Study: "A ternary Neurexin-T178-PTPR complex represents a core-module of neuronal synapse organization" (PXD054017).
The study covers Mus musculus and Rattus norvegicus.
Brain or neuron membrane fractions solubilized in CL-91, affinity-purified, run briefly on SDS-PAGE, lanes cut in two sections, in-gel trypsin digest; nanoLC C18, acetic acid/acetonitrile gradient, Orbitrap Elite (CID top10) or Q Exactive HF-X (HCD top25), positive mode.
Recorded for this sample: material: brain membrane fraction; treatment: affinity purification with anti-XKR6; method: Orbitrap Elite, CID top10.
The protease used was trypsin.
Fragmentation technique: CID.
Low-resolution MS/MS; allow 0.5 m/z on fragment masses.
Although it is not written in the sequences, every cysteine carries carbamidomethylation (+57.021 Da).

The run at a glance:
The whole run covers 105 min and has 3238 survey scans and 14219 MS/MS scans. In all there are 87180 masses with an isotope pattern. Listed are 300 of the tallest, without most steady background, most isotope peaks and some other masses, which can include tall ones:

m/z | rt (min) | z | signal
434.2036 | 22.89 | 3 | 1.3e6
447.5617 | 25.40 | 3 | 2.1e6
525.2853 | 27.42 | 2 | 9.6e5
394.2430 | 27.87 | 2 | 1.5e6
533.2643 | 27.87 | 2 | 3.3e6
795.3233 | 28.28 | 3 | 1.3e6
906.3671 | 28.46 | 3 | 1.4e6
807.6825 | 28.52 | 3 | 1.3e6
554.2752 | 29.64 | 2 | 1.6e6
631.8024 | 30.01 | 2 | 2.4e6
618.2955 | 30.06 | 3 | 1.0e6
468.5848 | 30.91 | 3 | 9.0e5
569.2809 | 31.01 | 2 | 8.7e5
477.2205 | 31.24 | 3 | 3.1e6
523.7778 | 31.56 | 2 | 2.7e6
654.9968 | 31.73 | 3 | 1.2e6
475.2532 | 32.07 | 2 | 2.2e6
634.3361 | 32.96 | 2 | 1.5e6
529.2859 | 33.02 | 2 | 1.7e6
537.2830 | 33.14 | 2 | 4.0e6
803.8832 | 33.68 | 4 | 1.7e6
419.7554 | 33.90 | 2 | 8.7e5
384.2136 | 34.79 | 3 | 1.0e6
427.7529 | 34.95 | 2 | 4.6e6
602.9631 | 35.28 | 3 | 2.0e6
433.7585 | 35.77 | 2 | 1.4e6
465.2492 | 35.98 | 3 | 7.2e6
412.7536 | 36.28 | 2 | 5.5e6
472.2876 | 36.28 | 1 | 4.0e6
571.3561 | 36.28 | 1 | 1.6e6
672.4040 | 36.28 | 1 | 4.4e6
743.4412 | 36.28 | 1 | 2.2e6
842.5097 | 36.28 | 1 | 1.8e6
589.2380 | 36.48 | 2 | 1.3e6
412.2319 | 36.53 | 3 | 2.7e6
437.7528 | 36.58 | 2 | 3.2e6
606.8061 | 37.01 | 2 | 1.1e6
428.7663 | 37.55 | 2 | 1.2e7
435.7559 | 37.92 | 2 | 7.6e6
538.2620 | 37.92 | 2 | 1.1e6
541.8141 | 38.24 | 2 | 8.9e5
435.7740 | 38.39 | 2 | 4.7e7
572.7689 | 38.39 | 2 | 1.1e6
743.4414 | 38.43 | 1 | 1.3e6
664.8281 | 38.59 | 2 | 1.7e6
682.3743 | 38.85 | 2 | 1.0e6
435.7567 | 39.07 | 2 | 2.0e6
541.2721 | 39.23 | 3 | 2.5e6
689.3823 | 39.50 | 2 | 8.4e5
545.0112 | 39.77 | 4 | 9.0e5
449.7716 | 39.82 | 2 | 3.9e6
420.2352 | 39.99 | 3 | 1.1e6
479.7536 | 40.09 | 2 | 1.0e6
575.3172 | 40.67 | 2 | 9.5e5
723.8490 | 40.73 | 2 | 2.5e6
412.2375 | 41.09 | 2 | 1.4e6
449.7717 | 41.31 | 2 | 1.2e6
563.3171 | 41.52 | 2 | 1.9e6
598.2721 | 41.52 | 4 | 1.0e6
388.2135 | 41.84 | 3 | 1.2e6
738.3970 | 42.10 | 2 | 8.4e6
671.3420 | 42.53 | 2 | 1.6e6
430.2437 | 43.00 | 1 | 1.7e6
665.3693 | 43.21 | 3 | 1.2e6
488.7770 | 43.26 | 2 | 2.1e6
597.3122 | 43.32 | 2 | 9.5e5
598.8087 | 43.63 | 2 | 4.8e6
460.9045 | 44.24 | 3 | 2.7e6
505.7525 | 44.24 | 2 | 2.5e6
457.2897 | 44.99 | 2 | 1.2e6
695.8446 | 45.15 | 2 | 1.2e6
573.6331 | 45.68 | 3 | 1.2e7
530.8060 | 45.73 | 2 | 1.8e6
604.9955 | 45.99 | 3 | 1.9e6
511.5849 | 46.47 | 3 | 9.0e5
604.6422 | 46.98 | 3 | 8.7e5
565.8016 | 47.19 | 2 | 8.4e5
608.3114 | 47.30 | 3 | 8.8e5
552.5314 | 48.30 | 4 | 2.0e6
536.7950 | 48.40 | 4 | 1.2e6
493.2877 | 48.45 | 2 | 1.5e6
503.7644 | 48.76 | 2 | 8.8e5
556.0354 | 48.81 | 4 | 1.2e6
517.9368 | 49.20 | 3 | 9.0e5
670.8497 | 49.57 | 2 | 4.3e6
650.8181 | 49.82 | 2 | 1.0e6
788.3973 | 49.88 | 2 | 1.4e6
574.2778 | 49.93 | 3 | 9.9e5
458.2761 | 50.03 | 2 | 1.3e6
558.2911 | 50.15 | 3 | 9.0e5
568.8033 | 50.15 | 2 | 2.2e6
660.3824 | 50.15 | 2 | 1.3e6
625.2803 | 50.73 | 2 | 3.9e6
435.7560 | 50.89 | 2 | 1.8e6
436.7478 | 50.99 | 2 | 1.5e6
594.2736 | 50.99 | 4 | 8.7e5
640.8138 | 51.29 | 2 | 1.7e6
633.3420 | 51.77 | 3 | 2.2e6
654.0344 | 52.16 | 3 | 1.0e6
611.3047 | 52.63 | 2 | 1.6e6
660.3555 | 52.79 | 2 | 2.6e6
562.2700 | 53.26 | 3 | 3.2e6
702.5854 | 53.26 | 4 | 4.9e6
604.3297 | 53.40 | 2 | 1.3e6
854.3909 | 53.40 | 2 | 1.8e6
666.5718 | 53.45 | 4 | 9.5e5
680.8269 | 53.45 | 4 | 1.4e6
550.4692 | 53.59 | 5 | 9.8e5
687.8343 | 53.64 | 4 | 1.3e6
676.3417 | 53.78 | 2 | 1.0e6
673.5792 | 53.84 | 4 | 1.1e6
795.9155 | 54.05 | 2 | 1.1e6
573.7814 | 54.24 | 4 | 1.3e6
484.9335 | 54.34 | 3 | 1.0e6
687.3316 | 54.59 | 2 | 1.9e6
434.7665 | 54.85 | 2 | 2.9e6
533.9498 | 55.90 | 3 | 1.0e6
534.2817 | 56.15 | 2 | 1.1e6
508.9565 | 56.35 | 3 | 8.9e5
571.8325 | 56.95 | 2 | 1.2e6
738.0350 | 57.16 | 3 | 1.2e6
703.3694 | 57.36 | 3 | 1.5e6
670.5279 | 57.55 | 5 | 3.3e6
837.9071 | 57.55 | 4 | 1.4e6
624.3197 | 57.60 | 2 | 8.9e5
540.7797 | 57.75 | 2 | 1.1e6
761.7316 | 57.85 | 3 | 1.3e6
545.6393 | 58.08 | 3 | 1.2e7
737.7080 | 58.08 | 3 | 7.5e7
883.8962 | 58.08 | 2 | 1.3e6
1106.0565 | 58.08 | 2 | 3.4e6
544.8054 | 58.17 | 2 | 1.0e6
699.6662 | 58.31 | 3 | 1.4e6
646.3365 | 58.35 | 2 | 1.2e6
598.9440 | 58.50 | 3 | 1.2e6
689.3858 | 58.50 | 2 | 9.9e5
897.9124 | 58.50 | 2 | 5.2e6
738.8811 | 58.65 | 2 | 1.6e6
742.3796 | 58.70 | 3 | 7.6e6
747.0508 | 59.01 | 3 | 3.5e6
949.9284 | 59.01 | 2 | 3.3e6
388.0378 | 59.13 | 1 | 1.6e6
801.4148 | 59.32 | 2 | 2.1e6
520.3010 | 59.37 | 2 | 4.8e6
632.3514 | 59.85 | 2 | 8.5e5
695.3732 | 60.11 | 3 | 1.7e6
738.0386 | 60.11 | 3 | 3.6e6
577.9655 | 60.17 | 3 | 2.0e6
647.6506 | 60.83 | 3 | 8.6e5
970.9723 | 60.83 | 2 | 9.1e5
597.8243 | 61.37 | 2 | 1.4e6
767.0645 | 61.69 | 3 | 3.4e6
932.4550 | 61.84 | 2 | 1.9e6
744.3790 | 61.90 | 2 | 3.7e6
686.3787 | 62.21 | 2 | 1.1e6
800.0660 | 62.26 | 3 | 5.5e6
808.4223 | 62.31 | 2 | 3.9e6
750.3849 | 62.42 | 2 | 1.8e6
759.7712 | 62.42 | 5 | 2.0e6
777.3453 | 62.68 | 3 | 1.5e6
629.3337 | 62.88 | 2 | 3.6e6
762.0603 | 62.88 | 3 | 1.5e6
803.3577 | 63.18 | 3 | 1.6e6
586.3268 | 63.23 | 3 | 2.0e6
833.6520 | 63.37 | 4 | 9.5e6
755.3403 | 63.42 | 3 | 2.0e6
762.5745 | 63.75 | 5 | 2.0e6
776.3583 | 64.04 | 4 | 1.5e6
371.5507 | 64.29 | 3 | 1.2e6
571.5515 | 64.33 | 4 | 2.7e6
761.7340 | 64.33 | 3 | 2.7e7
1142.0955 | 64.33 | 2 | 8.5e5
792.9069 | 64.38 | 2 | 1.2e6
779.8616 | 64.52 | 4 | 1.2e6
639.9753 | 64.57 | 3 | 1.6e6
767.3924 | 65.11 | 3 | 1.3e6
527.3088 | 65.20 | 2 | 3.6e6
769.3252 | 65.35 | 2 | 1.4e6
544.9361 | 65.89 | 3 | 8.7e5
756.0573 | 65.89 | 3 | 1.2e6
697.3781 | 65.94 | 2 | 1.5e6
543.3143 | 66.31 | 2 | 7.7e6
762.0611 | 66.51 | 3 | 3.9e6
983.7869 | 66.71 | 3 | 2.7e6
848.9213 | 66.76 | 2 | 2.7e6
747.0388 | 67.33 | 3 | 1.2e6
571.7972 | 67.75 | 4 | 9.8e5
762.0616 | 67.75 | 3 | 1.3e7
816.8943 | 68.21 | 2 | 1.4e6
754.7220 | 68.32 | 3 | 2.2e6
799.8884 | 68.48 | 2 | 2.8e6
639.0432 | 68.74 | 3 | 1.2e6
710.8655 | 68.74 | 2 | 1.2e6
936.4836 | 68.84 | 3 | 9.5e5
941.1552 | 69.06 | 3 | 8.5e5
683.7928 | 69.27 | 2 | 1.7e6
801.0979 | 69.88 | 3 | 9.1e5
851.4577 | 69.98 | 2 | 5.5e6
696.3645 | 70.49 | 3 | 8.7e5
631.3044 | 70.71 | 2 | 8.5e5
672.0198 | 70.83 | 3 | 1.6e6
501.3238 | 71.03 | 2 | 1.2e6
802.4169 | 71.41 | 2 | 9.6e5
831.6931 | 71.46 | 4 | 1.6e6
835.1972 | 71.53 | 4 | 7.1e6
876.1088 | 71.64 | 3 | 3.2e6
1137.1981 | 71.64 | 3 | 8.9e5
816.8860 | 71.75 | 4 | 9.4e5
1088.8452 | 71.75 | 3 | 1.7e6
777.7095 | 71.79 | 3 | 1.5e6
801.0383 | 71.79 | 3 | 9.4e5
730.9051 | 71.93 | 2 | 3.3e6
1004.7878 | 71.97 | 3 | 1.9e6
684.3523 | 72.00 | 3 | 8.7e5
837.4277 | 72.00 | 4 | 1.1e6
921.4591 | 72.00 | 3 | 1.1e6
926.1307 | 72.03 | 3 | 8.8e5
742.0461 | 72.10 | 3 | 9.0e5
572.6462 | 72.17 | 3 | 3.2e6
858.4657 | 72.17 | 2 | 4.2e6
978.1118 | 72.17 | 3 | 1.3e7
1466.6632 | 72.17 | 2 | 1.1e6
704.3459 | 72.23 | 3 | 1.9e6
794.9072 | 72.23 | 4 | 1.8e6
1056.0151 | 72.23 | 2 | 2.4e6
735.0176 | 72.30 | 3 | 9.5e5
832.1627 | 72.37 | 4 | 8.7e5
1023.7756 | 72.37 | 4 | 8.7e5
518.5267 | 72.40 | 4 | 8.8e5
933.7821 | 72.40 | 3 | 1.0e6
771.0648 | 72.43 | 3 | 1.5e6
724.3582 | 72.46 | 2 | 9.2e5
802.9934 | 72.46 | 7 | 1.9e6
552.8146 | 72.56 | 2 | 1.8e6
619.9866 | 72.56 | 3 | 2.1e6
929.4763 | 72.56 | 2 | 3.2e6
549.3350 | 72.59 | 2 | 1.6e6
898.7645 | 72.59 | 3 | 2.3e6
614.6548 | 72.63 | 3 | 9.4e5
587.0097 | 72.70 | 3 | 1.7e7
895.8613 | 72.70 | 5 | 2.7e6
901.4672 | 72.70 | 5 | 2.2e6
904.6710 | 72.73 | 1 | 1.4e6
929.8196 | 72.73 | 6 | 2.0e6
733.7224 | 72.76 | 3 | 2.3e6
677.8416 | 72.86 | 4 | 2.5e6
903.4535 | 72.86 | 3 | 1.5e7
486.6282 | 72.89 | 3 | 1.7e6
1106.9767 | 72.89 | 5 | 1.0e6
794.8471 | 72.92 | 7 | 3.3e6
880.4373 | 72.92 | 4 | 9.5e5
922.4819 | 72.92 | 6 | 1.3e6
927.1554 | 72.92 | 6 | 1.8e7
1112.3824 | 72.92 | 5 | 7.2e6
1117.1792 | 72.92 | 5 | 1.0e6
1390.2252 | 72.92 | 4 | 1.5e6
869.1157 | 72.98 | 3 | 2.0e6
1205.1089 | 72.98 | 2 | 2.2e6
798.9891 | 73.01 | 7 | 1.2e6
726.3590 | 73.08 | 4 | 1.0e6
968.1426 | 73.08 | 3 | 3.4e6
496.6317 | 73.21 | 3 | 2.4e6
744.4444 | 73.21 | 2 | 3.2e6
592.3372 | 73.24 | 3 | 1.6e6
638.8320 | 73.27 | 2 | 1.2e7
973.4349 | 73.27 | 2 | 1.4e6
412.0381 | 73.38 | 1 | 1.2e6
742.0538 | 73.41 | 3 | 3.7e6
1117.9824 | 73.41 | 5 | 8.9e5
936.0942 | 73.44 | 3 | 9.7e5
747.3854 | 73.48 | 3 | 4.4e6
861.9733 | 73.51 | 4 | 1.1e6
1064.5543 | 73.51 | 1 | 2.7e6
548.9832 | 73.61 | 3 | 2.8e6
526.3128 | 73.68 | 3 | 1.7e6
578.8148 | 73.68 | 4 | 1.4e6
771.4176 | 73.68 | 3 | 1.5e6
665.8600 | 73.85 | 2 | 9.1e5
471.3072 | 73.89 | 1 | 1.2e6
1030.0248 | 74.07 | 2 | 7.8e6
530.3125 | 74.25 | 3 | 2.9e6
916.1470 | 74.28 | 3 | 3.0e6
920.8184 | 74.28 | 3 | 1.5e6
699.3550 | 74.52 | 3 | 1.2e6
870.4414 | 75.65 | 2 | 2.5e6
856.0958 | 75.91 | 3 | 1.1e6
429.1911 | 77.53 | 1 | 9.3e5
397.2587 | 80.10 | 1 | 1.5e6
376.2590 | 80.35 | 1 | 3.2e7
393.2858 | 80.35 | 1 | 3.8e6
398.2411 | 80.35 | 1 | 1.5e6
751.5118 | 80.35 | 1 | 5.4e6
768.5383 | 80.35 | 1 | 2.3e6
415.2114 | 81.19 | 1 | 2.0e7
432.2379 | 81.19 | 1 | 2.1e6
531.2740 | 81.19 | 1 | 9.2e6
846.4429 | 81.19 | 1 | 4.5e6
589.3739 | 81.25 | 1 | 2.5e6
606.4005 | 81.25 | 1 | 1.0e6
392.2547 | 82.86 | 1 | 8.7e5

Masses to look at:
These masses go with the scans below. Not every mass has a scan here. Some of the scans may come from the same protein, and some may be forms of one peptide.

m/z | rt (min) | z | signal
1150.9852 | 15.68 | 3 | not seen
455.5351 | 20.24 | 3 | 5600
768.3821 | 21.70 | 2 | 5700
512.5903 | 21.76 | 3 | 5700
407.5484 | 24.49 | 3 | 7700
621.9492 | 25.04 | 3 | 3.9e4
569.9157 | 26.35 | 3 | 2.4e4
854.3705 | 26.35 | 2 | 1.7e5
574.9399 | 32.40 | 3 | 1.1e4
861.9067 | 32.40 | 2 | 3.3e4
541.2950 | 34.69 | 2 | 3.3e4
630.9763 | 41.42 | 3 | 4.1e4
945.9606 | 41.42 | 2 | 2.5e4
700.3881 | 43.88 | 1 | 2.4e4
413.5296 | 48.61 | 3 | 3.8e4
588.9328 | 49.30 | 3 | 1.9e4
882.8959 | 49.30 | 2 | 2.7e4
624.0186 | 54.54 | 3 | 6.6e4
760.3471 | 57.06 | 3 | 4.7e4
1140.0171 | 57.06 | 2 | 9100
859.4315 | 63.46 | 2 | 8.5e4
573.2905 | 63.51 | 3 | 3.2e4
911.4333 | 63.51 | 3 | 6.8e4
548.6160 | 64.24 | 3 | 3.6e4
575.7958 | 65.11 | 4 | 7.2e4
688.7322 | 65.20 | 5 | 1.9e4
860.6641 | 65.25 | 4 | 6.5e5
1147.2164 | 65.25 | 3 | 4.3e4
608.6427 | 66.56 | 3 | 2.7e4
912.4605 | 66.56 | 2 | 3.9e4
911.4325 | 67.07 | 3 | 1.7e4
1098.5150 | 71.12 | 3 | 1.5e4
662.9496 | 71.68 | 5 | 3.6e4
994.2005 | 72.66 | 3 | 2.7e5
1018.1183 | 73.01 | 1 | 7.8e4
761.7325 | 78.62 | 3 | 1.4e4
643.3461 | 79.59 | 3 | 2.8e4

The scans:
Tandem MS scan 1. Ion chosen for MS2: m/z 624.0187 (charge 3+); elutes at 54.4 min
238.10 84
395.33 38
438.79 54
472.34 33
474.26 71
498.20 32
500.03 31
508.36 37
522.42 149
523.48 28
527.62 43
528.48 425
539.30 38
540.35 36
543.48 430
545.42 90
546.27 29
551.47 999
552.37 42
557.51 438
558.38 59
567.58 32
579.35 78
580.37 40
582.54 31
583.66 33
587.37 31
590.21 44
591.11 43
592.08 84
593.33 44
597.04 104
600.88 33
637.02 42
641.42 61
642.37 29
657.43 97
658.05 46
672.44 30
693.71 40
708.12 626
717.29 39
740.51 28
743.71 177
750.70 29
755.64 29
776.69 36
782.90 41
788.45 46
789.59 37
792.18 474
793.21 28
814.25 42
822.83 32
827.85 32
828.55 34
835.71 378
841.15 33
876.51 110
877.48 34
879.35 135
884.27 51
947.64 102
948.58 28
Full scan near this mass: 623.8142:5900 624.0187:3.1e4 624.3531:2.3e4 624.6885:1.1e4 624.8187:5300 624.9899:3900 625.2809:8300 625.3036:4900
Match: LSSPATLN(deam)SRVATVSLPR, fairly confident
Protein: Trypsin (P00761, Sus scrofa), a common contaminant
Labelled peaks: 522.42 (y15-H2O+++), 528.48 (y15+++), 539.30 (b6-H2O+), 543.48 (y10++), 557.51 (y16+++ or b6+), 592.08 (y11-H2O++), 600.88 (y11++), 657.43 (y12++), 672.44 (y6+), 708.12 (y13++), 743.71 (y14++ or b15++), 792.18 (y15++), 835.71 (y16++), 879.35 (y17++)

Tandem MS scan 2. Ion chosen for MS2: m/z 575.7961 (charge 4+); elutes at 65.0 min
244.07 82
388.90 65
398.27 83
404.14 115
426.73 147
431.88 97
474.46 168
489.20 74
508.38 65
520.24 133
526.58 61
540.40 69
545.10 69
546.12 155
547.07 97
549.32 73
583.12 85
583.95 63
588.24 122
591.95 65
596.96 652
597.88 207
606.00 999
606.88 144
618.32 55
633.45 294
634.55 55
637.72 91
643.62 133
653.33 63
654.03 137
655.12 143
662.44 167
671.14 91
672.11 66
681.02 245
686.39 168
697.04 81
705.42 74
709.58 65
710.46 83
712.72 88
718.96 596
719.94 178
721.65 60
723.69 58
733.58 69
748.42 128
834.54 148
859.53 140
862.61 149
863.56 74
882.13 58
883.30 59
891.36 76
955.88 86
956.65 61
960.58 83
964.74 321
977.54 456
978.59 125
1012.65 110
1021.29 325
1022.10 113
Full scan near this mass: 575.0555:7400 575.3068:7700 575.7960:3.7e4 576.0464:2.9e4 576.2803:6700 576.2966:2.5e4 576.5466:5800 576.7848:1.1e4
Match: IITHPNFN(deam)GNTLDNDIM(ox)LIK, leaning; else IITHPN(deam)FNGNTLDNDIM(ox)LIK, doubtful
The peaks do not settle the modification site.
Protein: Trypsin (P00761, Sus scrofa), a common contaminant
Labelled peaks (first sequence): 431.88 (y7++), 520.24 (y4+), 606.00 (b11++), 633.45 (y5+), 634.55 (y5+ 13C), 662.44 (b12++), 748.42 (y6+), 834.54 (b15++), 862.61 (y7+), 863.56 (y7+ 13C), 882.13 (b16-H2O++), 964.74 (b17++), 977.54 (y8+), 978.59 (y8+ 13C), 1021.29 (b18++)

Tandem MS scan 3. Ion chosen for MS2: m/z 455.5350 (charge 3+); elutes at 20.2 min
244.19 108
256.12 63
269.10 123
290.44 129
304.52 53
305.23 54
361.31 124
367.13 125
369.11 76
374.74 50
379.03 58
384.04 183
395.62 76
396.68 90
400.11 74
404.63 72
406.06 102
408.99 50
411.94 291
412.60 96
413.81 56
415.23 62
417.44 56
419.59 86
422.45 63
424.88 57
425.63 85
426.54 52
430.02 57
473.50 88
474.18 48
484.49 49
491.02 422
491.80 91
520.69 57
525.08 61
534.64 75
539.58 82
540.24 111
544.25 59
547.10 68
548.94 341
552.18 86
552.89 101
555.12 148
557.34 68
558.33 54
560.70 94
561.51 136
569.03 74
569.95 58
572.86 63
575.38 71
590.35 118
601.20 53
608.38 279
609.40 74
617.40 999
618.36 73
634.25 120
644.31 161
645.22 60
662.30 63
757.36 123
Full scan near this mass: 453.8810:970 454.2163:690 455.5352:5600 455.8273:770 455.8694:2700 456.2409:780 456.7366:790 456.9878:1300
Match: MHDSHLSSDE(-h2o)PK, doubtful; else MHDSHLSSD(-h2o)EPK, doubtful; else MHDSHLS(-h2o)SDEPK, doubtful; else MHDSHLSS(-h2o)DEPK, doubtful
The peaks do not settle the modification site.
Protein: Excitatory amino acid transporter 2 (Slc1a2, P43006, Mus musculus)
Labelled peaks (first sequence): 244.19 (y2+), 269.10 (b2+), 361.31 (b6++), 384.04 (b3+), 491.02 (y9++), 548.94 (y10++), 552.18 (b10-H2O++), 557.34 (y5+), 561.51 (b10++), 617.40 (y11++), 644.31 (y6+), 645.22 (y6+ 13C), 757.36 (y7+)

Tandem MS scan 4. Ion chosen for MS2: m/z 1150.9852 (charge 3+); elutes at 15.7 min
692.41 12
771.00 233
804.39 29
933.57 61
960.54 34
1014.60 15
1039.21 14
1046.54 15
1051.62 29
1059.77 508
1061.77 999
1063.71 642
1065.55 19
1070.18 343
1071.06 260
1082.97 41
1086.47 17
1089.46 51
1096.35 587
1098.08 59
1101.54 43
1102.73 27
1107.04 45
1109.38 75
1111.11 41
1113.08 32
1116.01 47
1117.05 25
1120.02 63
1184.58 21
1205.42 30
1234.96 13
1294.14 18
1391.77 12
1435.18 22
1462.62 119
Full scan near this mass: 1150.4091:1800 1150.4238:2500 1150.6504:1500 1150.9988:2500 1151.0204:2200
Match: unknown

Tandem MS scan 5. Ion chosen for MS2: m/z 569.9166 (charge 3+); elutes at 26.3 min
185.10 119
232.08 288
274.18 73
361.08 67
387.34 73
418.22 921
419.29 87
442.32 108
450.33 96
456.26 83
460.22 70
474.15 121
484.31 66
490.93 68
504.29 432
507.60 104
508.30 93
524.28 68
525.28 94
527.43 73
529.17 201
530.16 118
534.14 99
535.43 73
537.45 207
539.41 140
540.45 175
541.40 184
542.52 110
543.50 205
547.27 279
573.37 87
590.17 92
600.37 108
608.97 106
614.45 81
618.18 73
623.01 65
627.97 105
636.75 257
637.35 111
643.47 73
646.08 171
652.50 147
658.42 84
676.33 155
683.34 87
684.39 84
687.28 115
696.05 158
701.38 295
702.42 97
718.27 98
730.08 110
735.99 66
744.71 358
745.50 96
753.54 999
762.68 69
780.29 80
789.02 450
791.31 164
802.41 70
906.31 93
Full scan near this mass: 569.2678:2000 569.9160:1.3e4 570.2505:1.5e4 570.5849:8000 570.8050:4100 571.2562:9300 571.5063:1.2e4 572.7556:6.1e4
Match: IADSSVQTDDEEGEGR, confident
Protein: Protein bassoon (Bsn, O88737, Mus musculus)
Labelled peaks: 185.10 (b2+), 232.08 (y2+), 274.18 (y5++), 361.08 (y3+), 387.34 (b4+), 418.22 (y4+), 419.29 (y4+ 13C), 450.33 (b9-H2O++), 456.26 (b5-H2O+), 474.15 (b5+), 504.29 (y9++), 547.27 (y5+), 573.37 (b6+), 636.75 (b12-H2O++), 676.33 (y6+), 683.34 (b7-H2O+), 701.38 (b7+), 702.42 (b7+ 13C), 753.54 (y14-H2O++), 789.02 (y15-H2O++), 791.31 (y7+), 802.41 (b8+), 906.31 (y8+)

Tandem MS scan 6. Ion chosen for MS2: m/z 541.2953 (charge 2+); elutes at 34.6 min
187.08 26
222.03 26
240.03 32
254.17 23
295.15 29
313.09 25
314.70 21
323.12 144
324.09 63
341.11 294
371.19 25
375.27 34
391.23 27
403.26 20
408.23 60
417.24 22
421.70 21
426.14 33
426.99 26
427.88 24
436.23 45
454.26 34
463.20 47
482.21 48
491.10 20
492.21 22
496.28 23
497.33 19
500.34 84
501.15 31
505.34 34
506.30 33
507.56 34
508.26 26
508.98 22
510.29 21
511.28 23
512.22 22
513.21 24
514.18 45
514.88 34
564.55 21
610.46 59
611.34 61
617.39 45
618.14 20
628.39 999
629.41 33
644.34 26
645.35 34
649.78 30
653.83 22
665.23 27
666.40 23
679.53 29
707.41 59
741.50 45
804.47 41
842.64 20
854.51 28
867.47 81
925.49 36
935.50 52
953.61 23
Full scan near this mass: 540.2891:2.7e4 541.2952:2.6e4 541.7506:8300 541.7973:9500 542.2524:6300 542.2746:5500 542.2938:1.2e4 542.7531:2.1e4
Match: (pyro)-QQTLPRPMK, confident
Protein: Protein bassoon (Bsn, O88737, Mus musculus)
Labelled peaks: 222.03 (b2-H2O+), 313.09 (a3+), 323.12 (b3-H2O+), 341.11 (b3+), 375.27 (y3+), 436.23 (b4-H2O+), 454.26 (b4+), 611.34 (y5-NH3+), 628.39 (y5+), 629.41 (y5+ 13C), 707.41 (b6+), 741.50 (y6+), 804.47 (b7+), 935.50 (b8+)

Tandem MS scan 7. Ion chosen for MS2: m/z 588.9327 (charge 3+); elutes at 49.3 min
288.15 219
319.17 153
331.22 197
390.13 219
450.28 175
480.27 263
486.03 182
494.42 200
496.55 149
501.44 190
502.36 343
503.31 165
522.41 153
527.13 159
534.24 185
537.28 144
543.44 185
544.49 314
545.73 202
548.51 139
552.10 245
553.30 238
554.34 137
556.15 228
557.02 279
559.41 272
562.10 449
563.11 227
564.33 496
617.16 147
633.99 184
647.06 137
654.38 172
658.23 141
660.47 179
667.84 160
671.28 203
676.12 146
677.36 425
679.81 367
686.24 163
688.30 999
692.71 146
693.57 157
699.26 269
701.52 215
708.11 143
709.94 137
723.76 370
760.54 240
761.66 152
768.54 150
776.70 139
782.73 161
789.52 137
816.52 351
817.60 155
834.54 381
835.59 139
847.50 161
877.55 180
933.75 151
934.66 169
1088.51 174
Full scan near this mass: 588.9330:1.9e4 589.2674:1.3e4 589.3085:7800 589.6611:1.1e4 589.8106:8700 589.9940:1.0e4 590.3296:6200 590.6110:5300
Match: ASACPLCQAELNMGSR, confident
Protein: Protein bassoon (Bsn, O88737, Mus musculus)
Labelled peaks: 319.17 (y3+), 390.13 (b4+), 450.28 (y4+), 480.27 (b9++), 544.49 (b10++), 564.33 (y5+), 658.23 (b12++), 677.36 (y6+), 688.30 (y12++), 723.76 (b13++), 768.54 (y13++), 847.50 (y15++), 877.55 (y8+), 1088.51 (b10+)

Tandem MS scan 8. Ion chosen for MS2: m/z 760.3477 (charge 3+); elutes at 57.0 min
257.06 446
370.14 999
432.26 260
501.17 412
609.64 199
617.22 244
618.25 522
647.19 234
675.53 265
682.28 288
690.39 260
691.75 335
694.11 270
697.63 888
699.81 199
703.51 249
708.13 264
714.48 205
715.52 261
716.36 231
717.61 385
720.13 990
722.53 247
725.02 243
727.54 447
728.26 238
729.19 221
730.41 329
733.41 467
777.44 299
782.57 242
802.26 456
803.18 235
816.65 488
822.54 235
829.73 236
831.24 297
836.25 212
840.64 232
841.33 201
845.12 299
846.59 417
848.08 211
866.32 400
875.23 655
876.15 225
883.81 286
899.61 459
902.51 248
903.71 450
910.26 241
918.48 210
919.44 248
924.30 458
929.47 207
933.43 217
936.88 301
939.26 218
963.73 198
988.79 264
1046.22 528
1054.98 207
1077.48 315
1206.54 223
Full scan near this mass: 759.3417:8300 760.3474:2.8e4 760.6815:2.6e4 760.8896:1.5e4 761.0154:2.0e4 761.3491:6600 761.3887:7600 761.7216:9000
Match: GLPSSASDMSLQTEEQWEAGR, confident
Protein: Protein bassoon (Bsn, O88737, Mus musculus)
Labelled peaks: 432.26 (y4+), 617.22 (y10++), 618.25 (y5+), 717.61 (y12++), 728.26 (y6-H2O+), 822.54 (b16-H2O++), 831.24 (b16++ or y14-H2O++), 840.64 (y14++), 875.23 (y7+), 876.15 (y7+ 13C), 883.81 (y15++), 919.44 (y16++), 924.30 (b17++), 933.43 (b10+), 988.79 (b18++), 1054.98 (y19++)

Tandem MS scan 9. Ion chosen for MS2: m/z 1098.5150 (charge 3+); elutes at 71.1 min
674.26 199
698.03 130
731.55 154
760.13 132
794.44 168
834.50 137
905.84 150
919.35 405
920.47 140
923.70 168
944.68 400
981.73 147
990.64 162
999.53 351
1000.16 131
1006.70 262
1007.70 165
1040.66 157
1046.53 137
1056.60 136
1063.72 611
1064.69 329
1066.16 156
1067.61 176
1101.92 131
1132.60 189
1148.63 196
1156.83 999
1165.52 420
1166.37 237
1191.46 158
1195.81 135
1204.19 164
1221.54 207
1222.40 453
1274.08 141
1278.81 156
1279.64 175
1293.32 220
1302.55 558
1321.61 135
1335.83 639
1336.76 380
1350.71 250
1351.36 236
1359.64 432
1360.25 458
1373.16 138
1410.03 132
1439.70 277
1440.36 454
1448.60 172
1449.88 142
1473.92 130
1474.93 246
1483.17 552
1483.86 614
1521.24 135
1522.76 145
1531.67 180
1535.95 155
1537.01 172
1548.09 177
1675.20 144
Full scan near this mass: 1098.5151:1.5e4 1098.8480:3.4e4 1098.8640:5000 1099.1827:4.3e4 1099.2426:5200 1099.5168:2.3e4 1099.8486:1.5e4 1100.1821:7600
Match: EAESCDCLQGFQLT(-h2o)HSLGGGTGSGMGTLLISK, doubtful; else EAESCDCLQGFQLTHS(-h2o)LGGGTGSGMGTLLISK, doubtful
The peaks do not settle the modification site.
Protein: Tubulin beta-4B chain (Tubb4b, P68372, Mus musculus) (or a close relative), if the peptide is right
Labelled peaks (first sequence): 674.26 (b6-H2O+ or y6+), 731.55 (y7+), 919.35 (y9+), 920.47 (y9+ 13C), 923.70 (b16++), 1006.70 (y10+), 1007.70 (y10+ 13C), 1046.53 (y11-NH3+), 1056.60 (b20-H2O++), 1063.72 (y11+), 1064.69 (y11+ 13C), 1165.52 (y24++), 1221.54 (y13+ or y25++), 1278.81 (y14+), 1335.83 (y15+), 1336.76 (y15+ 13C), 1359.64 (y27++), 1448.60 (y16+), 1483.17 (y29++), 1535.95 (y17+), 1537.01 (y17+ 13C)

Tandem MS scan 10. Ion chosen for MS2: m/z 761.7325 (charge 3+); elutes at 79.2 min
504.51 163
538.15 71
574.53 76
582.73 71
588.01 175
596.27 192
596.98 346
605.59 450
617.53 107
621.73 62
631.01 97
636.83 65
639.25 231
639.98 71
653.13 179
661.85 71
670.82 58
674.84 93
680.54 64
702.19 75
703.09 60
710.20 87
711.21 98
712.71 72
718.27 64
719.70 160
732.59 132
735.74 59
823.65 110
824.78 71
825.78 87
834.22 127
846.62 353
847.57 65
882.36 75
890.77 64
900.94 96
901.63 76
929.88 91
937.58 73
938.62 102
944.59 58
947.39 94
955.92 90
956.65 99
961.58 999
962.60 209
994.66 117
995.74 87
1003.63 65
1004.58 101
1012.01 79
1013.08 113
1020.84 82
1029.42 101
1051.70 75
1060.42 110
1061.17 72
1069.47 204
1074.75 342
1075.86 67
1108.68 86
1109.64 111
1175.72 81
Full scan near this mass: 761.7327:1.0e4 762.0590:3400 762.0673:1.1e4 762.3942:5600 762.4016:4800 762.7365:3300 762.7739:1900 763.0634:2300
Match: IITHPNFNGNTLDNDIMLIK, confident
Protein: Trypsin (P00761, Sus scrofa), a common contaminant
Labelled peaks: 504.51 (y4+), 605.59 (b11++), 617.53 (y5+), 653.13 (b12-H2O++ or y17+++), 719.70 (b13++), 732.59 (y6+), 823.65 (b7+), 824.78 (b7+ 13C), 834.22 (b15++), 846.62 (y7+), 847.57 (y7+ 13C), 890.77 (b16++), 937.58 (b8+), 944.59 (y8-NH3+), 961.58 (y8+), 962.60 (y8+ 13C), 994.66 (b9+), 995.74 (b9+ 13C), 1003.63 (b18-H2O++), 1029.42 (y18++), 1069.47 (b19++), 1074.75 (y9+), 1075.86 (y9+ 13C), 1108.68 (b10+), 1175.72 (y10+)

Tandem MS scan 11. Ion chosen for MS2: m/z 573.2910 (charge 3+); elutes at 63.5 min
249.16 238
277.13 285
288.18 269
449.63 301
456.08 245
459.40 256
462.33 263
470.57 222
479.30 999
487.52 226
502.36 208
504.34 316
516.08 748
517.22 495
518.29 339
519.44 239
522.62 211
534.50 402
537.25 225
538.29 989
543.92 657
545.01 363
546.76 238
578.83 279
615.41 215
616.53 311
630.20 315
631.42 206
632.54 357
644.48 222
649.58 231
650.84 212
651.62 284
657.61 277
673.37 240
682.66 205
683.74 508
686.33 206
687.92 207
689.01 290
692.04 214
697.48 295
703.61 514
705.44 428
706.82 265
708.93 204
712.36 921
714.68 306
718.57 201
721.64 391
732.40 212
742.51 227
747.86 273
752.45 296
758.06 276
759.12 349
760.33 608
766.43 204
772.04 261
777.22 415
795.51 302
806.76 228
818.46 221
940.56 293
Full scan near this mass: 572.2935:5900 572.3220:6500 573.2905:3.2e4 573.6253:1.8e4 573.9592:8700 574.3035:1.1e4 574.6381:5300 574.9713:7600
Match: YLGQGLQYGSFTDLR, confident
Protein: Protein bassoon (Bsn, O88737, Mus musculus)
Labelled peaks: 249.16 (a2+), 277.13 (b2+), 288.18 (y2+), 462.33 (b4+ or b8++), 502.36 (b5-NH3+), 504.34 (y4+), 534.50 (b10++), 543.92 (y9++), 615.41 (b6-NH3+), 632.54 (b6+), 649.58 (b12-H2O++), 721.64 (y13++), 760.33 (b7+), 795.51 (y7+)

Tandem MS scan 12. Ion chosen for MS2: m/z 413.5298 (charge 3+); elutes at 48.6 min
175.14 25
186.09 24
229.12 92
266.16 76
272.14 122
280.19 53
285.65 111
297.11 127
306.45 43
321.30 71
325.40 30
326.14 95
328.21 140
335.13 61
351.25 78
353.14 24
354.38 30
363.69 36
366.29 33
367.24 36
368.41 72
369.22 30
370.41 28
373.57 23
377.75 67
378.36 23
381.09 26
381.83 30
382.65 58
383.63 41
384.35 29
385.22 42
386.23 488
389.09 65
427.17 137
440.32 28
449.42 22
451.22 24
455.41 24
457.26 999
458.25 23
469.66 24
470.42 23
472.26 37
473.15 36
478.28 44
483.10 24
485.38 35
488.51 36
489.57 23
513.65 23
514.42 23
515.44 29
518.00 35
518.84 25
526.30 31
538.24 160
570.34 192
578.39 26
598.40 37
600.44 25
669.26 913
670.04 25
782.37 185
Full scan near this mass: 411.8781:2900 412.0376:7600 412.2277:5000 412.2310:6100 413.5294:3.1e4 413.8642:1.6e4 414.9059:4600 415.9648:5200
Match: (fo)-HWADMLANPR, leaning
Protein: Synaptotagmin-5 (Syt5, Q9R0N5, Mus musculus), if the peptide is right
Labelled peaks: 175.14 (y1+), 229.12 (y4++), 272.14 (y2+), 285.65 (y5++), 326.14 (b5-H2O++), 351.25 (y6++), 386.23 (y3+), 427.17 (b7++), 457.26 (y4+), 458.25 (y4+ 13C), 538.24 (b4+), 570.34 (y5+), 669.26 (b5+), 782.37 (b6+)

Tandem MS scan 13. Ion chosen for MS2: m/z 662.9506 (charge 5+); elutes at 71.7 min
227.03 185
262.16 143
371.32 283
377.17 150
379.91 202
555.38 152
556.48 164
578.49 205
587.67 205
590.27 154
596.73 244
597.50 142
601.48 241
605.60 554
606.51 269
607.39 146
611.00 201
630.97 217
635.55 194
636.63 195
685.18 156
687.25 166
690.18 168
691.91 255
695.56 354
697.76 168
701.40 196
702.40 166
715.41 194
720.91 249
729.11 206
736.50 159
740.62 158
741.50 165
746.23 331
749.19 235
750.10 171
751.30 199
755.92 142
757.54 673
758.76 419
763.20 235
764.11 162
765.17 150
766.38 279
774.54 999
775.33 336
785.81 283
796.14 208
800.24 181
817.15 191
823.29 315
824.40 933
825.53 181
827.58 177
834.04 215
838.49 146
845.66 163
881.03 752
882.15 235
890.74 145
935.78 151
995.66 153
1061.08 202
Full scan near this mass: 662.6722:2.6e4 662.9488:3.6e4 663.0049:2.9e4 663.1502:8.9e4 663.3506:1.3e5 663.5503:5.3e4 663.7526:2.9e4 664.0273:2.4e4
Match: IITHPNFN(deam)GNTLDNDIMLIKLSSPATLNSR, doubtful; else IITHPN(deam)FNGNTLDNDIMLIKLSSPATLNSR, doubtful; else IITHPNFNGNTLDNDIMLIKLSSPATLNSR via the M+1 peak, doubtful
Protein: Trypsin (P00761, Sus scrofa), a common contaminant, if the peptide is right
Labelled peaks (first sequence): 227.03 (b2+), 262.16 (y2+), 379.91 (y7++), 555.38 (b10++), 590.27 (y5+), 605.60 (b11++), 823.29 (b7+)

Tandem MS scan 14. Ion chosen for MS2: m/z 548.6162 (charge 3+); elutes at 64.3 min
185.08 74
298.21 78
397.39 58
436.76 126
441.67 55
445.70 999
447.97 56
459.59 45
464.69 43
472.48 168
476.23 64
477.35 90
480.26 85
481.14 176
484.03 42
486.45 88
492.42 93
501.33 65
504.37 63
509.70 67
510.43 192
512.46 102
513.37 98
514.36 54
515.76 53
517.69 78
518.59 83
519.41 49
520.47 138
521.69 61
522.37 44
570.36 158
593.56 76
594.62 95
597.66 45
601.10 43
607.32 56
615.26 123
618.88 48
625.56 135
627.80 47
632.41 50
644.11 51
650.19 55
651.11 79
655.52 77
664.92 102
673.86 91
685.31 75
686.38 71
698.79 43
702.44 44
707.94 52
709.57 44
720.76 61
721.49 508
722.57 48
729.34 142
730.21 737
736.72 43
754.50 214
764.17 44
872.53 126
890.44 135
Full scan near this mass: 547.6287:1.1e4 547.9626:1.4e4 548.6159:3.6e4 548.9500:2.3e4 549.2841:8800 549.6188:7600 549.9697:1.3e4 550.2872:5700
Match: AILVDLEPGT(fo)MDSVR, leaning; else AILVDLEPGTMDS(fo)VR, doubtful
The peaks do not settle the modification site.
Protein: Tubulin beta-2A chain (Tubb2a, Q7TMM9, Mus musculus) (or a close relative)
Labelled peaks (first sequence): 185.08 (b2+), 298.21 (b3+), 436.76 (y8-H2O++), 445.70 (y8++), 476.23 (y4+), 510.43 (y9++ or b10-H2O++), 512.46 (b5+), 607.32 (y5+), 625.56 (b6+), 664.92 (y12-H2O++), 673.86 (y12++), 721.49 (y13-H2O++), 730.21 (y13++), 754.50 (b7+), 890.44 (y8+)

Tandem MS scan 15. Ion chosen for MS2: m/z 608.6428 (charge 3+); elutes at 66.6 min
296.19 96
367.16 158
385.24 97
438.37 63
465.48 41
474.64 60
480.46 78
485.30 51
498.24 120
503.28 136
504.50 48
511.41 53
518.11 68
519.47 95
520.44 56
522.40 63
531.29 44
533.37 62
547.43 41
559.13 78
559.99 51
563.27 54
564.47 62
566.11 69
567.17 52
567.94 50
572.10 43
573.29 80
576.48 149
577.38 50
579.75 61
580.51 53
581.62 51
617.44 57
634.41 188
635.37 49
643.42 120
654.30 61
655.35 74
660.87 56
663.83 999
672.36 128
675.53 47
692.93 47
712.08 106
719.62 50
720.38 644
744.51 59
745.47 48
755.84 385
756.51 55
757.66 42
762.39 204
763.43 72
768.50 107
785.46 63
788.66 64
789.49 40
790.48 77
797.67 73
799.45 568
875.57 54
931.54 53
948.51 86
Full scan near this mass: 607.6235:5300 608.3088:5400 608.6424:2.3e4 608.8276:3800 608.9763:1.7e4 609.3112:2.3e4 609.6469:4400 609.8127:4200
Match: DNSQNILYLQMNTLR via the M+1 peak, confident
Protein: a variant or close relative of Igh protein (Igh, I6L985, Mus musculus)
Labelled peaks: 438.37 (y7++), 485.30 (y4-H2O+), 503.28 (y4+), 576.48 (y9++), 634.41 (y5+), 635.37 (y5+ 13C), 654.30 (b6-H2O+), 660.87 (b11++), 672.36 (b6+), 762.39 (y6+), 763.43 (y6+ 13C), 768.50 (b13++), 785.46 (b7+), 875.57 (y7+), 948.51 (b8+)

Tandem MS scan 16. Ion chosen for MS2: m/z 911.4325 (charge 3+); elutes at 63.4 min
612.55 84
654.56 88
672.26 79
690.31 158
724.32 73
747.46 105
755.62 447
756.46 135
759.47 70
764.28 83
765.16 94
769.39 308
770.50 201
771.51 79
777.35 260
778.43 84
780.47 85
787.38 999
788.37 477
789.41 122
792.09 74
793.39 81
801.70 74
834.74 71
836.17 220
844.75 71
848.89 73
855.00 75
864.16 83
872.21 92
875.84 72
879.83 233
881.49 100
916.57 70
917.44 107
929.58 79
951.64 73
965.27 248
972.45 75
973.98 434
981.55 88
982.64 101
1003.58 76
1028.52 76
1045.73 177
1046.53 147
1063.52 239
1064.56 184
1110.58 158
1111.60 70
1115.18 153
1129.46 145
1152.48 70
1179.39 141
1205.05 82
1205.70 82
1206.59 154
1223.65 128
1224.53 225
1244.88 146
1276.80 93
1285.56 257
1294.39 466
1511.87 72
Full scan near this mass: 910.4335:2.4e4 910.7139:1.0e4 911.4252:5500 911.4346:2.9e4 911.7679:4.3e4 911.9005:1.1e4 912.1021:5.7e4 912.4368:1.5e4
Match: no peptide assigned

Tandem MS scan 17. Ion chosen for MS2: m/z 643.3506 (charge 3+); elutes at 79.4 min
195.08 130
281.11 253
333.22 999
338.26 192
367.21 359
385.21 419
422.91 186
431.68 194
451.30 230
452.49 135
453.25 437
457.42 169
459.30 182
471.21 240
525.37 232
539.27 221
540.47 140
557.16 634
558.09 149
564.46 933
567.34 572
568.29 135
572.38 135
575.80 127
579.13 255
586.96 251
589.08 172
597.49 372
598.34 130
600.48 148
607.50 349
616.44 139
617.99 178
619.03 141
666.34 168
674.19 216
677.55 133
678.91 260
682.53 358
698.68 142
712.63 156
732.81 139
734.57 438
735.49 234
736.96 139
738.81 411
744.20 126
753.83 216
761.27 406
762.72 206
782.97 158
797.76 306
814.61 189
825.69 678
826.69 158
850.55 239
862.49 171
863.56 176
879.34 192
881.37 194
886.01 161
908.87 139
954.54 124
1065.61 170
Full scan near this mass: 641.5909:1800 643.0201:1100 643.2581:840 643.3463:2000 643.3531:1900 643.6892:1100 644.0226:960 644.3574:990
Match: GLYQGFNVSVQGIIIYR via the M+1 peak, fairly confident
Protein: ADP/ATP translocase 2 (Slc25a5, P51881, Mus musculus)
Labelled peaks: 338.26 (y2+), 451.30 (y3+), 564.46 (y4+), 597.49 (b11++), 666.34 (b6+), 677.55 (y5+), 682.53 (b13++), 734.57 (y6+), 735.49 (y6+ 13C), 738.81 (b14++), 797.76 (y14++), 862.49 (y7+), 879.34 (y15++ or b8+), 1065.61 (b10+)

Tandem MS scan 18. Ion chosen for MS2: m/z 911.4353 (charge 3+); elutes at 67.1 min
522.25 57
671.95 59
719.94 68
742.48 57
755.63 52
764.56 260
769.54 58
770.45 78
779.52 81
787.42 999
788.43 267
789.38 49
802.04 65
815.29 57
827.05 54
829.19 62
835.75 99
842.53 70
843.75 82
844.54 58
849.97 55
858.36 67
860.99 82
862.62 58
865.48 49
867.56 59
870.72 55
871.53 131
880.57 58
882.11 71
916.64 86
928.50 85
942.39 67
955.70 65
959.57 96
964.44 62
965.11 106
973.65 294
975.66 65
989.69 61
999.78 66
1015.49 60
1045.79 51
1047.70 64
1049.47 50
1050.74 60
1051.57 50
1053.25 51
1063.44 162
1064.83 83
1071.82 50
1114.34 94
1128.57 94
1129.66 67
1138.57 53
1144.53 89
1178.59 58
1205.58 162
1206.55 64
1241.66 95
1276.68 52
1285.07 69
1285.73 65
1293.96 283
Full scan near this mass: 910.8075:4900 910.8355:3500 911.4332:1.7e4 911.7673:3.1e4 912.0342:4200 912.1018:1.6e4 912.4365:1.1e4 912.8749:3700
Match: unknown

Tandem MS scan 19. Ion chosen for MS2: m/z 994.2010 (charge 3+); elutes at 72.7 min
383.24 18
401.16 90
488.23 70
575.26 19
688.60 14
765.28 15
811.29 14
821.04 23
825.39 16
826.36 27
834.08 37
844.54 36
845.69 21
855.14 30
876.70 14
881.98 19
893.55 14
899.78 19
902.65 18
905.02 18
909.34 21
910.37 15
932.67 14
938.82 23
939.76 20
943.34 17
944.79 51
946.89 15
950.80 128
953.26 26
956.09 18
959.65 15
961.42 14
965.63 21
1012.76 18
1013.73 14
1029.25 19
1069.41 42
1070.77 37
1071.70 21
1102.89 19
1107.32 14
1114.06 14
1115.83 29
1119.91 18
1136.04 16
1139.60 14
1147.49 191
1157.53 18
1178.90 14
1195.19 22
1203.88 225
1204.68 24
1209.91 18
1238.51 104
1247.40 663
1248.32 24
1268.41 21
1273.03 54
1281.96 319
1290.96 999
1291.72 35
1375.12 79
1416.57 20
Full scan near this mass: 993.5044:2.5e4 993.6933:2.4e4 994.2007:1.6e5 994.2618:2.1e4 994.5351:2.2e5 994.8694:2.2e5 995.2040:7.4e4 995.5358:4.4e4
Match: unknown

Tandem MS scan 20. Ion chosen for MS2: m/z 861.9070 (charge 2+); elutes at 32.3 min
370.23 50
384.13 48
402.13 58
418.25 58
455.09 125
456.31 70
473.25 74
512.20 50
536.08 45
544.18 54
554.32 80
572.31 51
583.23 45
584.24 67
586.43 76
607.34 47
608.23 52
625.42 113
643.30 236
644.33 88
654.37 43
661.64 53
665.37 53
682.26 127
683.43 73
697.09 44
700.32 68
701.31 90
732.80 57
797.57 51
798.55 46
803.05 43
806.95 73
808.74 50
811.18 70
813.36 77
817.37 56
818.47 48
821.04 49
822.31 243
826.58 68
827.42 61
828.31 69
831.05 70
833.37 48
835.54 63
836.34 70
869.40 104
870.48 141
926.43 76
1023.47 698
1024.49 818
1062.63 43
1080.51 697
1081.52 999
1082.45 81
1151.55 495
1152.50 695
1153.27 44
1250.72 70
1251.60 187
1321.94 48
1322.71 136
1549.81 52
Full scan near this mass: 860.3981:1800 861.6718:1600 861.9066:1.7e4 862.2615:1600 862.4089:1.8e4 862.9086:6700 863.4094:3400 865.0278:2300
Match: SDGAAAVAGPGPEGPAGADR, confident
Protein: XK-related protein 7 (Xkr7, Q5GH64, Mus musculus)
Labelled peaks: 384.13 (b5-H2O+), 402.13 (b5+), 418.25 (y4+), 455.09 (b6-H2O+), 473.25 (b6+), 512.20 (y11++), 544.18 (a7+), 554.32 (b7-H2O+), 572.31 (b7+), 586.43 (y6+), 625.42 (b8-H2O+ or y7-H2O+), 643.30 (y7+ or b8+), 682.26 (b9-H2O+), 683.43 (b9-H2O+ 13C), 700.32 (b9+), 836.34 (b11-H2O+), 869.40 (y9+), 926.43 (y10+), 1023.47 (y11+), 1080.51 (y12+), 1151.55 (y13+), 1250.72 (y14+)

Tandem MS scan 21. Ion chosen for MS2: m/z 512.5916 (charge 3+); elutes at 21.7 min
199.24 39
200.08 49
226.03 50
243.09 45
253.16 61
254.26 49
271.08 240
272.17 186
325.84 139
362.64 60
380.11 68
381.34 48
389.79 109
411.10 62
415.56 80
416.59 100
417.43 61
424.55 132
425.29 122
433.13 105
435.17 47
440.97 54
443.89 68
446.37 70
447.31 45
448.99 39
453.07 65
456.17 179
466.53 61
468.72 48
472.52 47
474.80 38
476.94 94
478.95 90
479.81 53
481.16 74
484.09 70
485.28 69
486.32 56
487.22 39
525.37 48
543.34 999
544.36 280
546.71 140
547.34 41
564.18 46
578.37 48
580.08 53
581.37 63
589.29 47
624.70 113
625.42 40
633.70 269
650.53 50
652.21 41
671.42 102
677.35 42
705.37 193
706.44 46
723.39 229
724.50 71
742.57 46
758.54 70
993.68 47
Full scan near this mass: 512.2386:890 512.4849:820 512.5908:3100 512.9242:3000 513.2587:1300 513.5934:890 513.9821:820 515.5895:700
Match: QAAPGPQQSQPPSSR, confident
Protein: Protein bassoon (Bsn, O88737, Mus musculus)
Labelled peaks: 200.08 (b2+), 253.16 (b3-H2O+), 271.08 (b3+), 325.84 (b7++), 389.79 (b8++), 424.55 (b9-H2O++), 425.29 (b5+), 433.13 (b9++), 443.89 (y8++), 446.37 (y4+), 525.37 (y5-H2O+), 543.34 (y5+), 544.36 (y5+ 13C), 633.70 (y12++), 650.53 (b7+), 671.42 (y6+), 758.54 (y7+), 993.68 (b10+)

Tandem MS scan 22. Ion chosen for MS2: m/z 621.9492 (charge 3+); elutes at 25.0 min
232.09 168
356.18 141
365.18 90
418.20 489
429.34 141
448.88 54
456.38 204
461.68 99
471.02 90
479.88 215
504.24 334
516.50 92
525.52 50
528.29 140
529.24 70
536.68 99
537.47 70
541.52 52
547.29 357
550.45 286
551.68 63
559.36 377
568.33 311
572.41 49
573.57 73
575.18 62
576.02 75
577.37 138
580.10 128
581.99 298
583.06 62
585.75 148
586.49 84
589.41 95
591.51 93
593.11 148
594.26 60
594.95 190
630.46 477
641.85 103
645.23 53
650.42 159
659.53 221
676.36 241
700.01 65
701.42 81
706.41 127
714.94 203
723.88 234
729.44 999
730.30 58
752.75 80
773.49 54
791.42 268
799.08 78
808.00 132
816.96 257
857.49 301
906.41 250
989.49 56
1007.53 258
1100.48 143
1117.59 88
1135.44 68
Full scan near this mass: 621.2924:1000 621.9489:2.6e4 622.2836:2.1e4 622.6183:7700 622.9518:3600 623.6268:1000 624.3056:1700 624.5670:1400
Relative to scan 5, the neutral mass is about 156.10 Da heavier. The peaks in common include scan 5's y2+, y4+, y5+, y6+, y7+, y8+ and y9++. Shifted by that mass: scan 5's b5+ to 630.46 (b6+ here), b6+ to 729.44 (b7+ here), b7+ to 857.49 (b8+ here).
Match: RIADSSVQTDDEEGEGR, confident
Protein: Protein bassoon (Bsn, O88737, Mus musculus)
Labelled peaks: 232.09 (y2+), 365.18 (b7++), 418.20 (y4+), 429.34 (b8++), 456.38 (b4+), 471.02 (b9-H2O++), 479.88 (b9++), 504.24 (y9++), 528.29 (b10-H2O++), 547.29 (y5+), 559.36 (y10-H2O++), 568.33 (y10++), 594.95 (b11++), 630.46 (b6+), 650.42 (b12-H2O++), 659.53 (b12++), 676.36 (y6+), 701.42 (a7+), 714.94 (b13-H2O++), 723.88 (b13++), 729.44 (b7+), 730.30 (b7+ 13C), 773.49 (y7-H2O+), 791.42 (y7+), 808.00 (b15-H2O++), 816.96 (b15++), 857.49 (b8+), 906.41 (y8+), 989.49 (y9-H2O+), 1007.53 (y9+), 1135.44 (y10+)

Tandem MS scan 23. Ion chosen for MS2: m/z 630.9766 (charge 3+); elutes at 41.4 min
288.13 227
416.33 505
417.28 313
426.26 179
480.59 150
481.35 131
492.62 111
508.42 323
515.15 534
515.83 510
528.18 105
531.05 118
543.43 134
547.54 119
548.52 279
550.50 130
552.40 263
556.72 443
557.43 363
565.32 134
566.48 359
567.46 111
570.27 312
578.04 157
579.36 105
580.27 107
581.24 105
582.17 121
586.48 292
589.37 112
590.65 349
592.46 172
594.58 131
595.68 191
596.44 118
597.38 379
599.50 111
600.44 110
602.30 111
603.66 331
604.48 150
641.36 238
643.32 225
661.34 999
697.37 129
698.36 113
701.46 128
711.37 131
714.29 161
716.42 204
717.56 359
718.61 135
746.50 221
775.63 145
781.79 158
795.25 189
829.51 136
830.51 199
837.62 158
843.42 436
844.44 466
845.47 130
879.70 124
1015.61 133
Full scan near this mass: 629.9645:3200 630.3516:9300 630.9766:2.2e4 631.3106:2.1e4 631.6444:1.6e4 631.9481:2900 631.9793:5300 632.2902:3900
Match: GEAAAGIAGPGPVEAGCPGPR, confident
Protein: XK-related protein 7 (Xkr7, Q5GH64, Mus musculus)
Labelled peaks: 426.26 (y4+), 515.83 (b13-H2O++), 570.27 (b7+), 589.37 (b14++), 597.38 (y12++), 641.36 (b8+), 643.32 (y6+), 661.34 (y14++), 697.37 (y7-NH3+), 714.29 (y7+), 746.50 (y16++), 781.79 (y17++ or b18++), 843.42 (y8+)

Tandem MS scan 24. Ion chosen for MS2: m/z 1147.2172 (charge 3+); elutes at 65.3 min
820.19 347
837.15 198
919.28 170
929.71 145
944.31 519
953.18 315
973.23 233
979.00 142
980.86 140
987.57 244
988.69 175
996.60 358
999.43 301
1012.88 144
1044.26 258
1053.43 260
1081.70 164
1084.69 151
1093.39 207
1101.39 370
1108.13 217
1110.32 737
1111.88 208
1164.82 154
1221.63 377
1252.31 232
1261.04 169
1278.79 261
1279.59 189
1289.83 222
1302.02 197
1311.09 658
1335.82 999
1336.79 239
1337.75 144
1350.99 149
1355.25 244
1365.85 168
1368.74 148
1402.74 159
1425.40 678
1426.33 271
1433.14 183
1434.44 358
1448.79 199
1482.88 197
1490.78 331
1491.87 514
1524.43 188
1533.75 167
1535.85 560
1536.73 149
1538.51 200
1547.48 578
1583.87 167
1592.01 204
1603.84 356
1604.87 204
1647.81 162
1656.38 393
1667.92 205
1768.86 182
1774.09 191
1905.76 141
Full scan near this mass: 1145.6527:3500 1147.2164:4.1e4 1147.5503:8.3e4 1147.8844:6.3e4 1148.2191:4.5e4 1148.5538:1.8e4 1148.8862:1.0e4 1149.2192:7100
Match: KEAESCDCLQGFQLTHSLGGGTGSGMGTLLISK, confident
Protein: Tubulin beta-4B chain (Tubb4b, P68372, Mus musculus) (or a close relative)
Labelled peaks: 820.19 (b7+), 837.15 (y18++), 944.31 (y20++), 953.18 (b16++), 987.57 (b17-H2O++), 996.60 (b17++), 1044.26 (b18-H2O++), 1053.43 (b18++), 1081.70 (b19++ or y22++), 1093.39 (b9+), 1110.32 (y23++ or b20++), 1164.82 (y12+), 1221.63 (y13+ or b10+), 1252.31 (b24-H2O++), 1261.04 (b24++), 1278.79 (y14+), 1289.83 (b25++), 1311.09 (y26++), 1335.82 (y15+), 1336.79 (y15+ 13C), 1355.25 (b26++), 1425.40 (b28-H2O++ or b12+), 1434.44 (b28++), 1448.79 (y16+), 1490.78 (b29++), 1491.87 (y29++), 1535.85 (y17+), 1538.51 (b30-H2O++), 1547.48 (b30++), 1592.01 (y31++), 1603.84 (b31++), 1656.38 (y32++), 1774.09 (y19+)

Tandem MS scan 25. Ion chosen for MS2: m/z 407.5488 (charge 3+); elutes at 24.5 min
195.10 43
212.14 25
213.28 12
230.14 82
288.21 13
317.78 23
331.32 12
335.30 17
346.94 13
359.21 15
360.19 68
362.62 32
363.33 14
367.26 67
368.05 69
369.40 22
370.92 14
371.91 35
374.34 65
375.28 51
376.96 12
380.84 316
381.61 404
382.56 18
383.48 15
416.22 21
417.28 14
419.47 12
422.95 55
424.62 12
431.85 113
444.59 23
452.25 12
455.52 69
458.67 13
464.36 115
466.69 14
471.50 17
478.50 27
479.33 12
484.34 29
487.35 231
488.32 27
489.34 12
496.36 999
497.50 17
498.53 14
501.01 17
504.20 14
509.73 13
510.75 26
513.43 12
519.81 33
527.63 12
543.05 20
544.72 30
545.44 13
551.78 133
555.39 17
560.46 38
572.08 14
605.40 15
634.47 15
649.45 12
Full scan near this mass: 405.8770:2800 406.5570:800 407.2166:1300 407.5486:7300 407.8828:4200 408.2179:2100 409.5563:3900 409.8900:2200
Match: TQEEVM(ox)ALKR, confident
Protein: ERC protein 2 (Erc2, Q6PH08, Mus musculus)
Labelled peaks: 230.14 (b2+), 317.78 (y5++), 367.26 (y6++), 416.22 (y3+), 431.85 (y7++), 487.35 (y4+), 496.36 (y8++), 551.78 (y9-NH3++ or y9-H2O++), 560.46 (y9++)

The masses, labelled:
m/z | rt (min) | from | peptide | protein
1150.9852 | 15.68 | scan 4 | no label | -
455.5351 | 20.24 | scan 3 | MHDSHLSSDE(-h2o)PK (site uncertain) | Slc1a2
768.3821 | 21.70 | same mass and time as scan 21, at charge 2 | QAAPGPQQSQPPSSR | Bsn
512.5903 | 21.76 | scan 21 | QAAPGPQQSQPPSSR | Bsn
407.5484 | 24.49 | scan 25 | TQEEVM(ox)ALKR | Erc2
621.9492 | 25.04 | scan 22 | RIADSSVQTDDEEGEGR | Bsn
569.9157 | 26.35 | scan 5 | IADSSVQTDDEEGEGR | Bsn
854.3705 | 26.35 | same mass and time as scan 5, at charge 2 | IADSSVQTDDEEGEGR | Bsn
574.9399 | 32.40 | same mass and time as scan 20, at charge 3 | SDGAAAVAGPGPEGPAGADR | Xkr7
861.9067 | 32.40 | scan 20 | SDGAAAVAGPGPEGPAGADR | Xkr7
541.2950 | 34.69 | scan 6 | (pyro)-QQTLPRPMK | Bsn
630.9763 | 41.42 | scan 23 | GEAAAGIAGPGPVEAGCPGPR | Xkr7
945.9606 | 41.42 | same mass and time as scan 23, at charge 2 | GEAAAGIAGPGPVEAGCPGPR | Xkr7
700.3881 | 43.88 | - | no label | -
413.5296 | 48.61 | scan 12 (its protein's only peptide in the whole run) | (fo)-HWADMLANPR (uncertain) | Syt5, if the peptide is right (rests on one peptide)
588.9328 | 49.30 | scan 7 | ASACPLCQAELNMGSR | Bsn
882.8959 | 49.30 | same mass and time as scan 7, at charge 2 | ASACPLCQAELNMGSR | Bsn
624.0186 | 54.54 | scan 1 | LSSPATLN(deam)SRVATVSLPR | Trypsin (P00761) of Sus scrofa, a contaminant
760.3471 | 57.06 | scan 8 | GLPSSASDMSLQTEEQWEAGR | Bsn
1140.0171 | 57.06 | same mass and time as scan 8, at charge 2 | GLPSSASDMSLQTEEQWEAGR | Bsn
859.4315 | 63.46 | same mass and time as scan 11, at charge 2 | YLGQGLQYGSFTDLR | Bsn
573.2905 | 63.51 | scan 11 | YLGQGLQYGSFTDLR | Bsn
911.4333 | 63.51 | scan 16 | no label | -
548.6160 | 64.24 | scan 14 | AILVDLEPGT(fo)MDSVR (site uncertain) | Tubb2a (or a close relative)
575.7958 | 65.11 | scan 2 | IITHPNFN(deam)GNTLDNDIM(ox)LIK (site uncertain) | Trypsin (P00761) of Sus scrofa, a contaminant
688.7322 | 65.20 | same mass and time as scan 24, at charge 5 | KEAESCDCLQGFQLTHSLGGGTGSGMGTLLISK | Tubb4b (or a close relative)
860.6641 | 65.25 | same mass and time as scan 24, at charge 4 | KEAESCDCLQGFQLTHSLGGGTGSGMGTLLISK | Tubb4b (or a close relative)
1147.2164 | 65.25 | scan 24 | KEAESCDCLQGFQLTHSLGGGTGSGMGTLLISK | Tubb4b (or a close relative)
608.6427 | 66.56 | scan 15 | DNSQNILYLQMNTLR via the M+1 peak | a variant or close relative of Igh
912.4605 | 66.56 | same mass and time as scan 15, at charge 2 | DNSQNILYLQMNTLR via the M+1 peak | a variant or close relative of Igh
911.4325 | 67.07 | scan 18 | no label | -
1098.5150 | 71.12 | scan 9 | EAESCDCLQGFQLT(-h2o)HSLGGGTGSGMGTLLISK (only a guess) | Tubb4b (or a close relative), if the peptide is right
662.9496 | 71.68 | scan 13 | IITHPNFN(deam)GNTLDNDIMLIKLSSPATLNSR (only a guess) | Trypsin (P00761) of Sus scrofa, a contaminant, if the peptide is right
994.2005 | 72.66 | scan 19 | no label | -
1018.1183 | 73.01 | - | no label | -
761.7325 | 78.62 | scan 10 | IITHPNFNGNTLDNDIMLIK | Trypsin (P00761) of Sus scrofa, a contaminant
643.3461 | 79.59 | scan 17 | GLYQGFNVSVQGIIIYR via the M+1 peak | Slc25a5

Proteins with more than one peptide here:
- Scans 1, 2 and 10: 2 peptides of Trypsin (P00761, Sus scrofa), a common contaminant. These scans cover residues 78-115 of its 231 residues. Scan 13 may belong here too.
- Scans 5, 6, 7, 8, 11, 21 and 22: 7 peptides of Protein bassoon (Bsn, O88737, Mus musculus). These scans cover residues 461-476, 2037-2051, 2538-2558, 2587-2603, 2845-2853 and 3760-3774 of its 3942 residues.
- Scans 20 and 23: 2 peptides of XK-related protein 7 (Xkr7, Q5GH64, Mus musculus). These scans cover residues 5-24 and 31-51 of its 580 residues.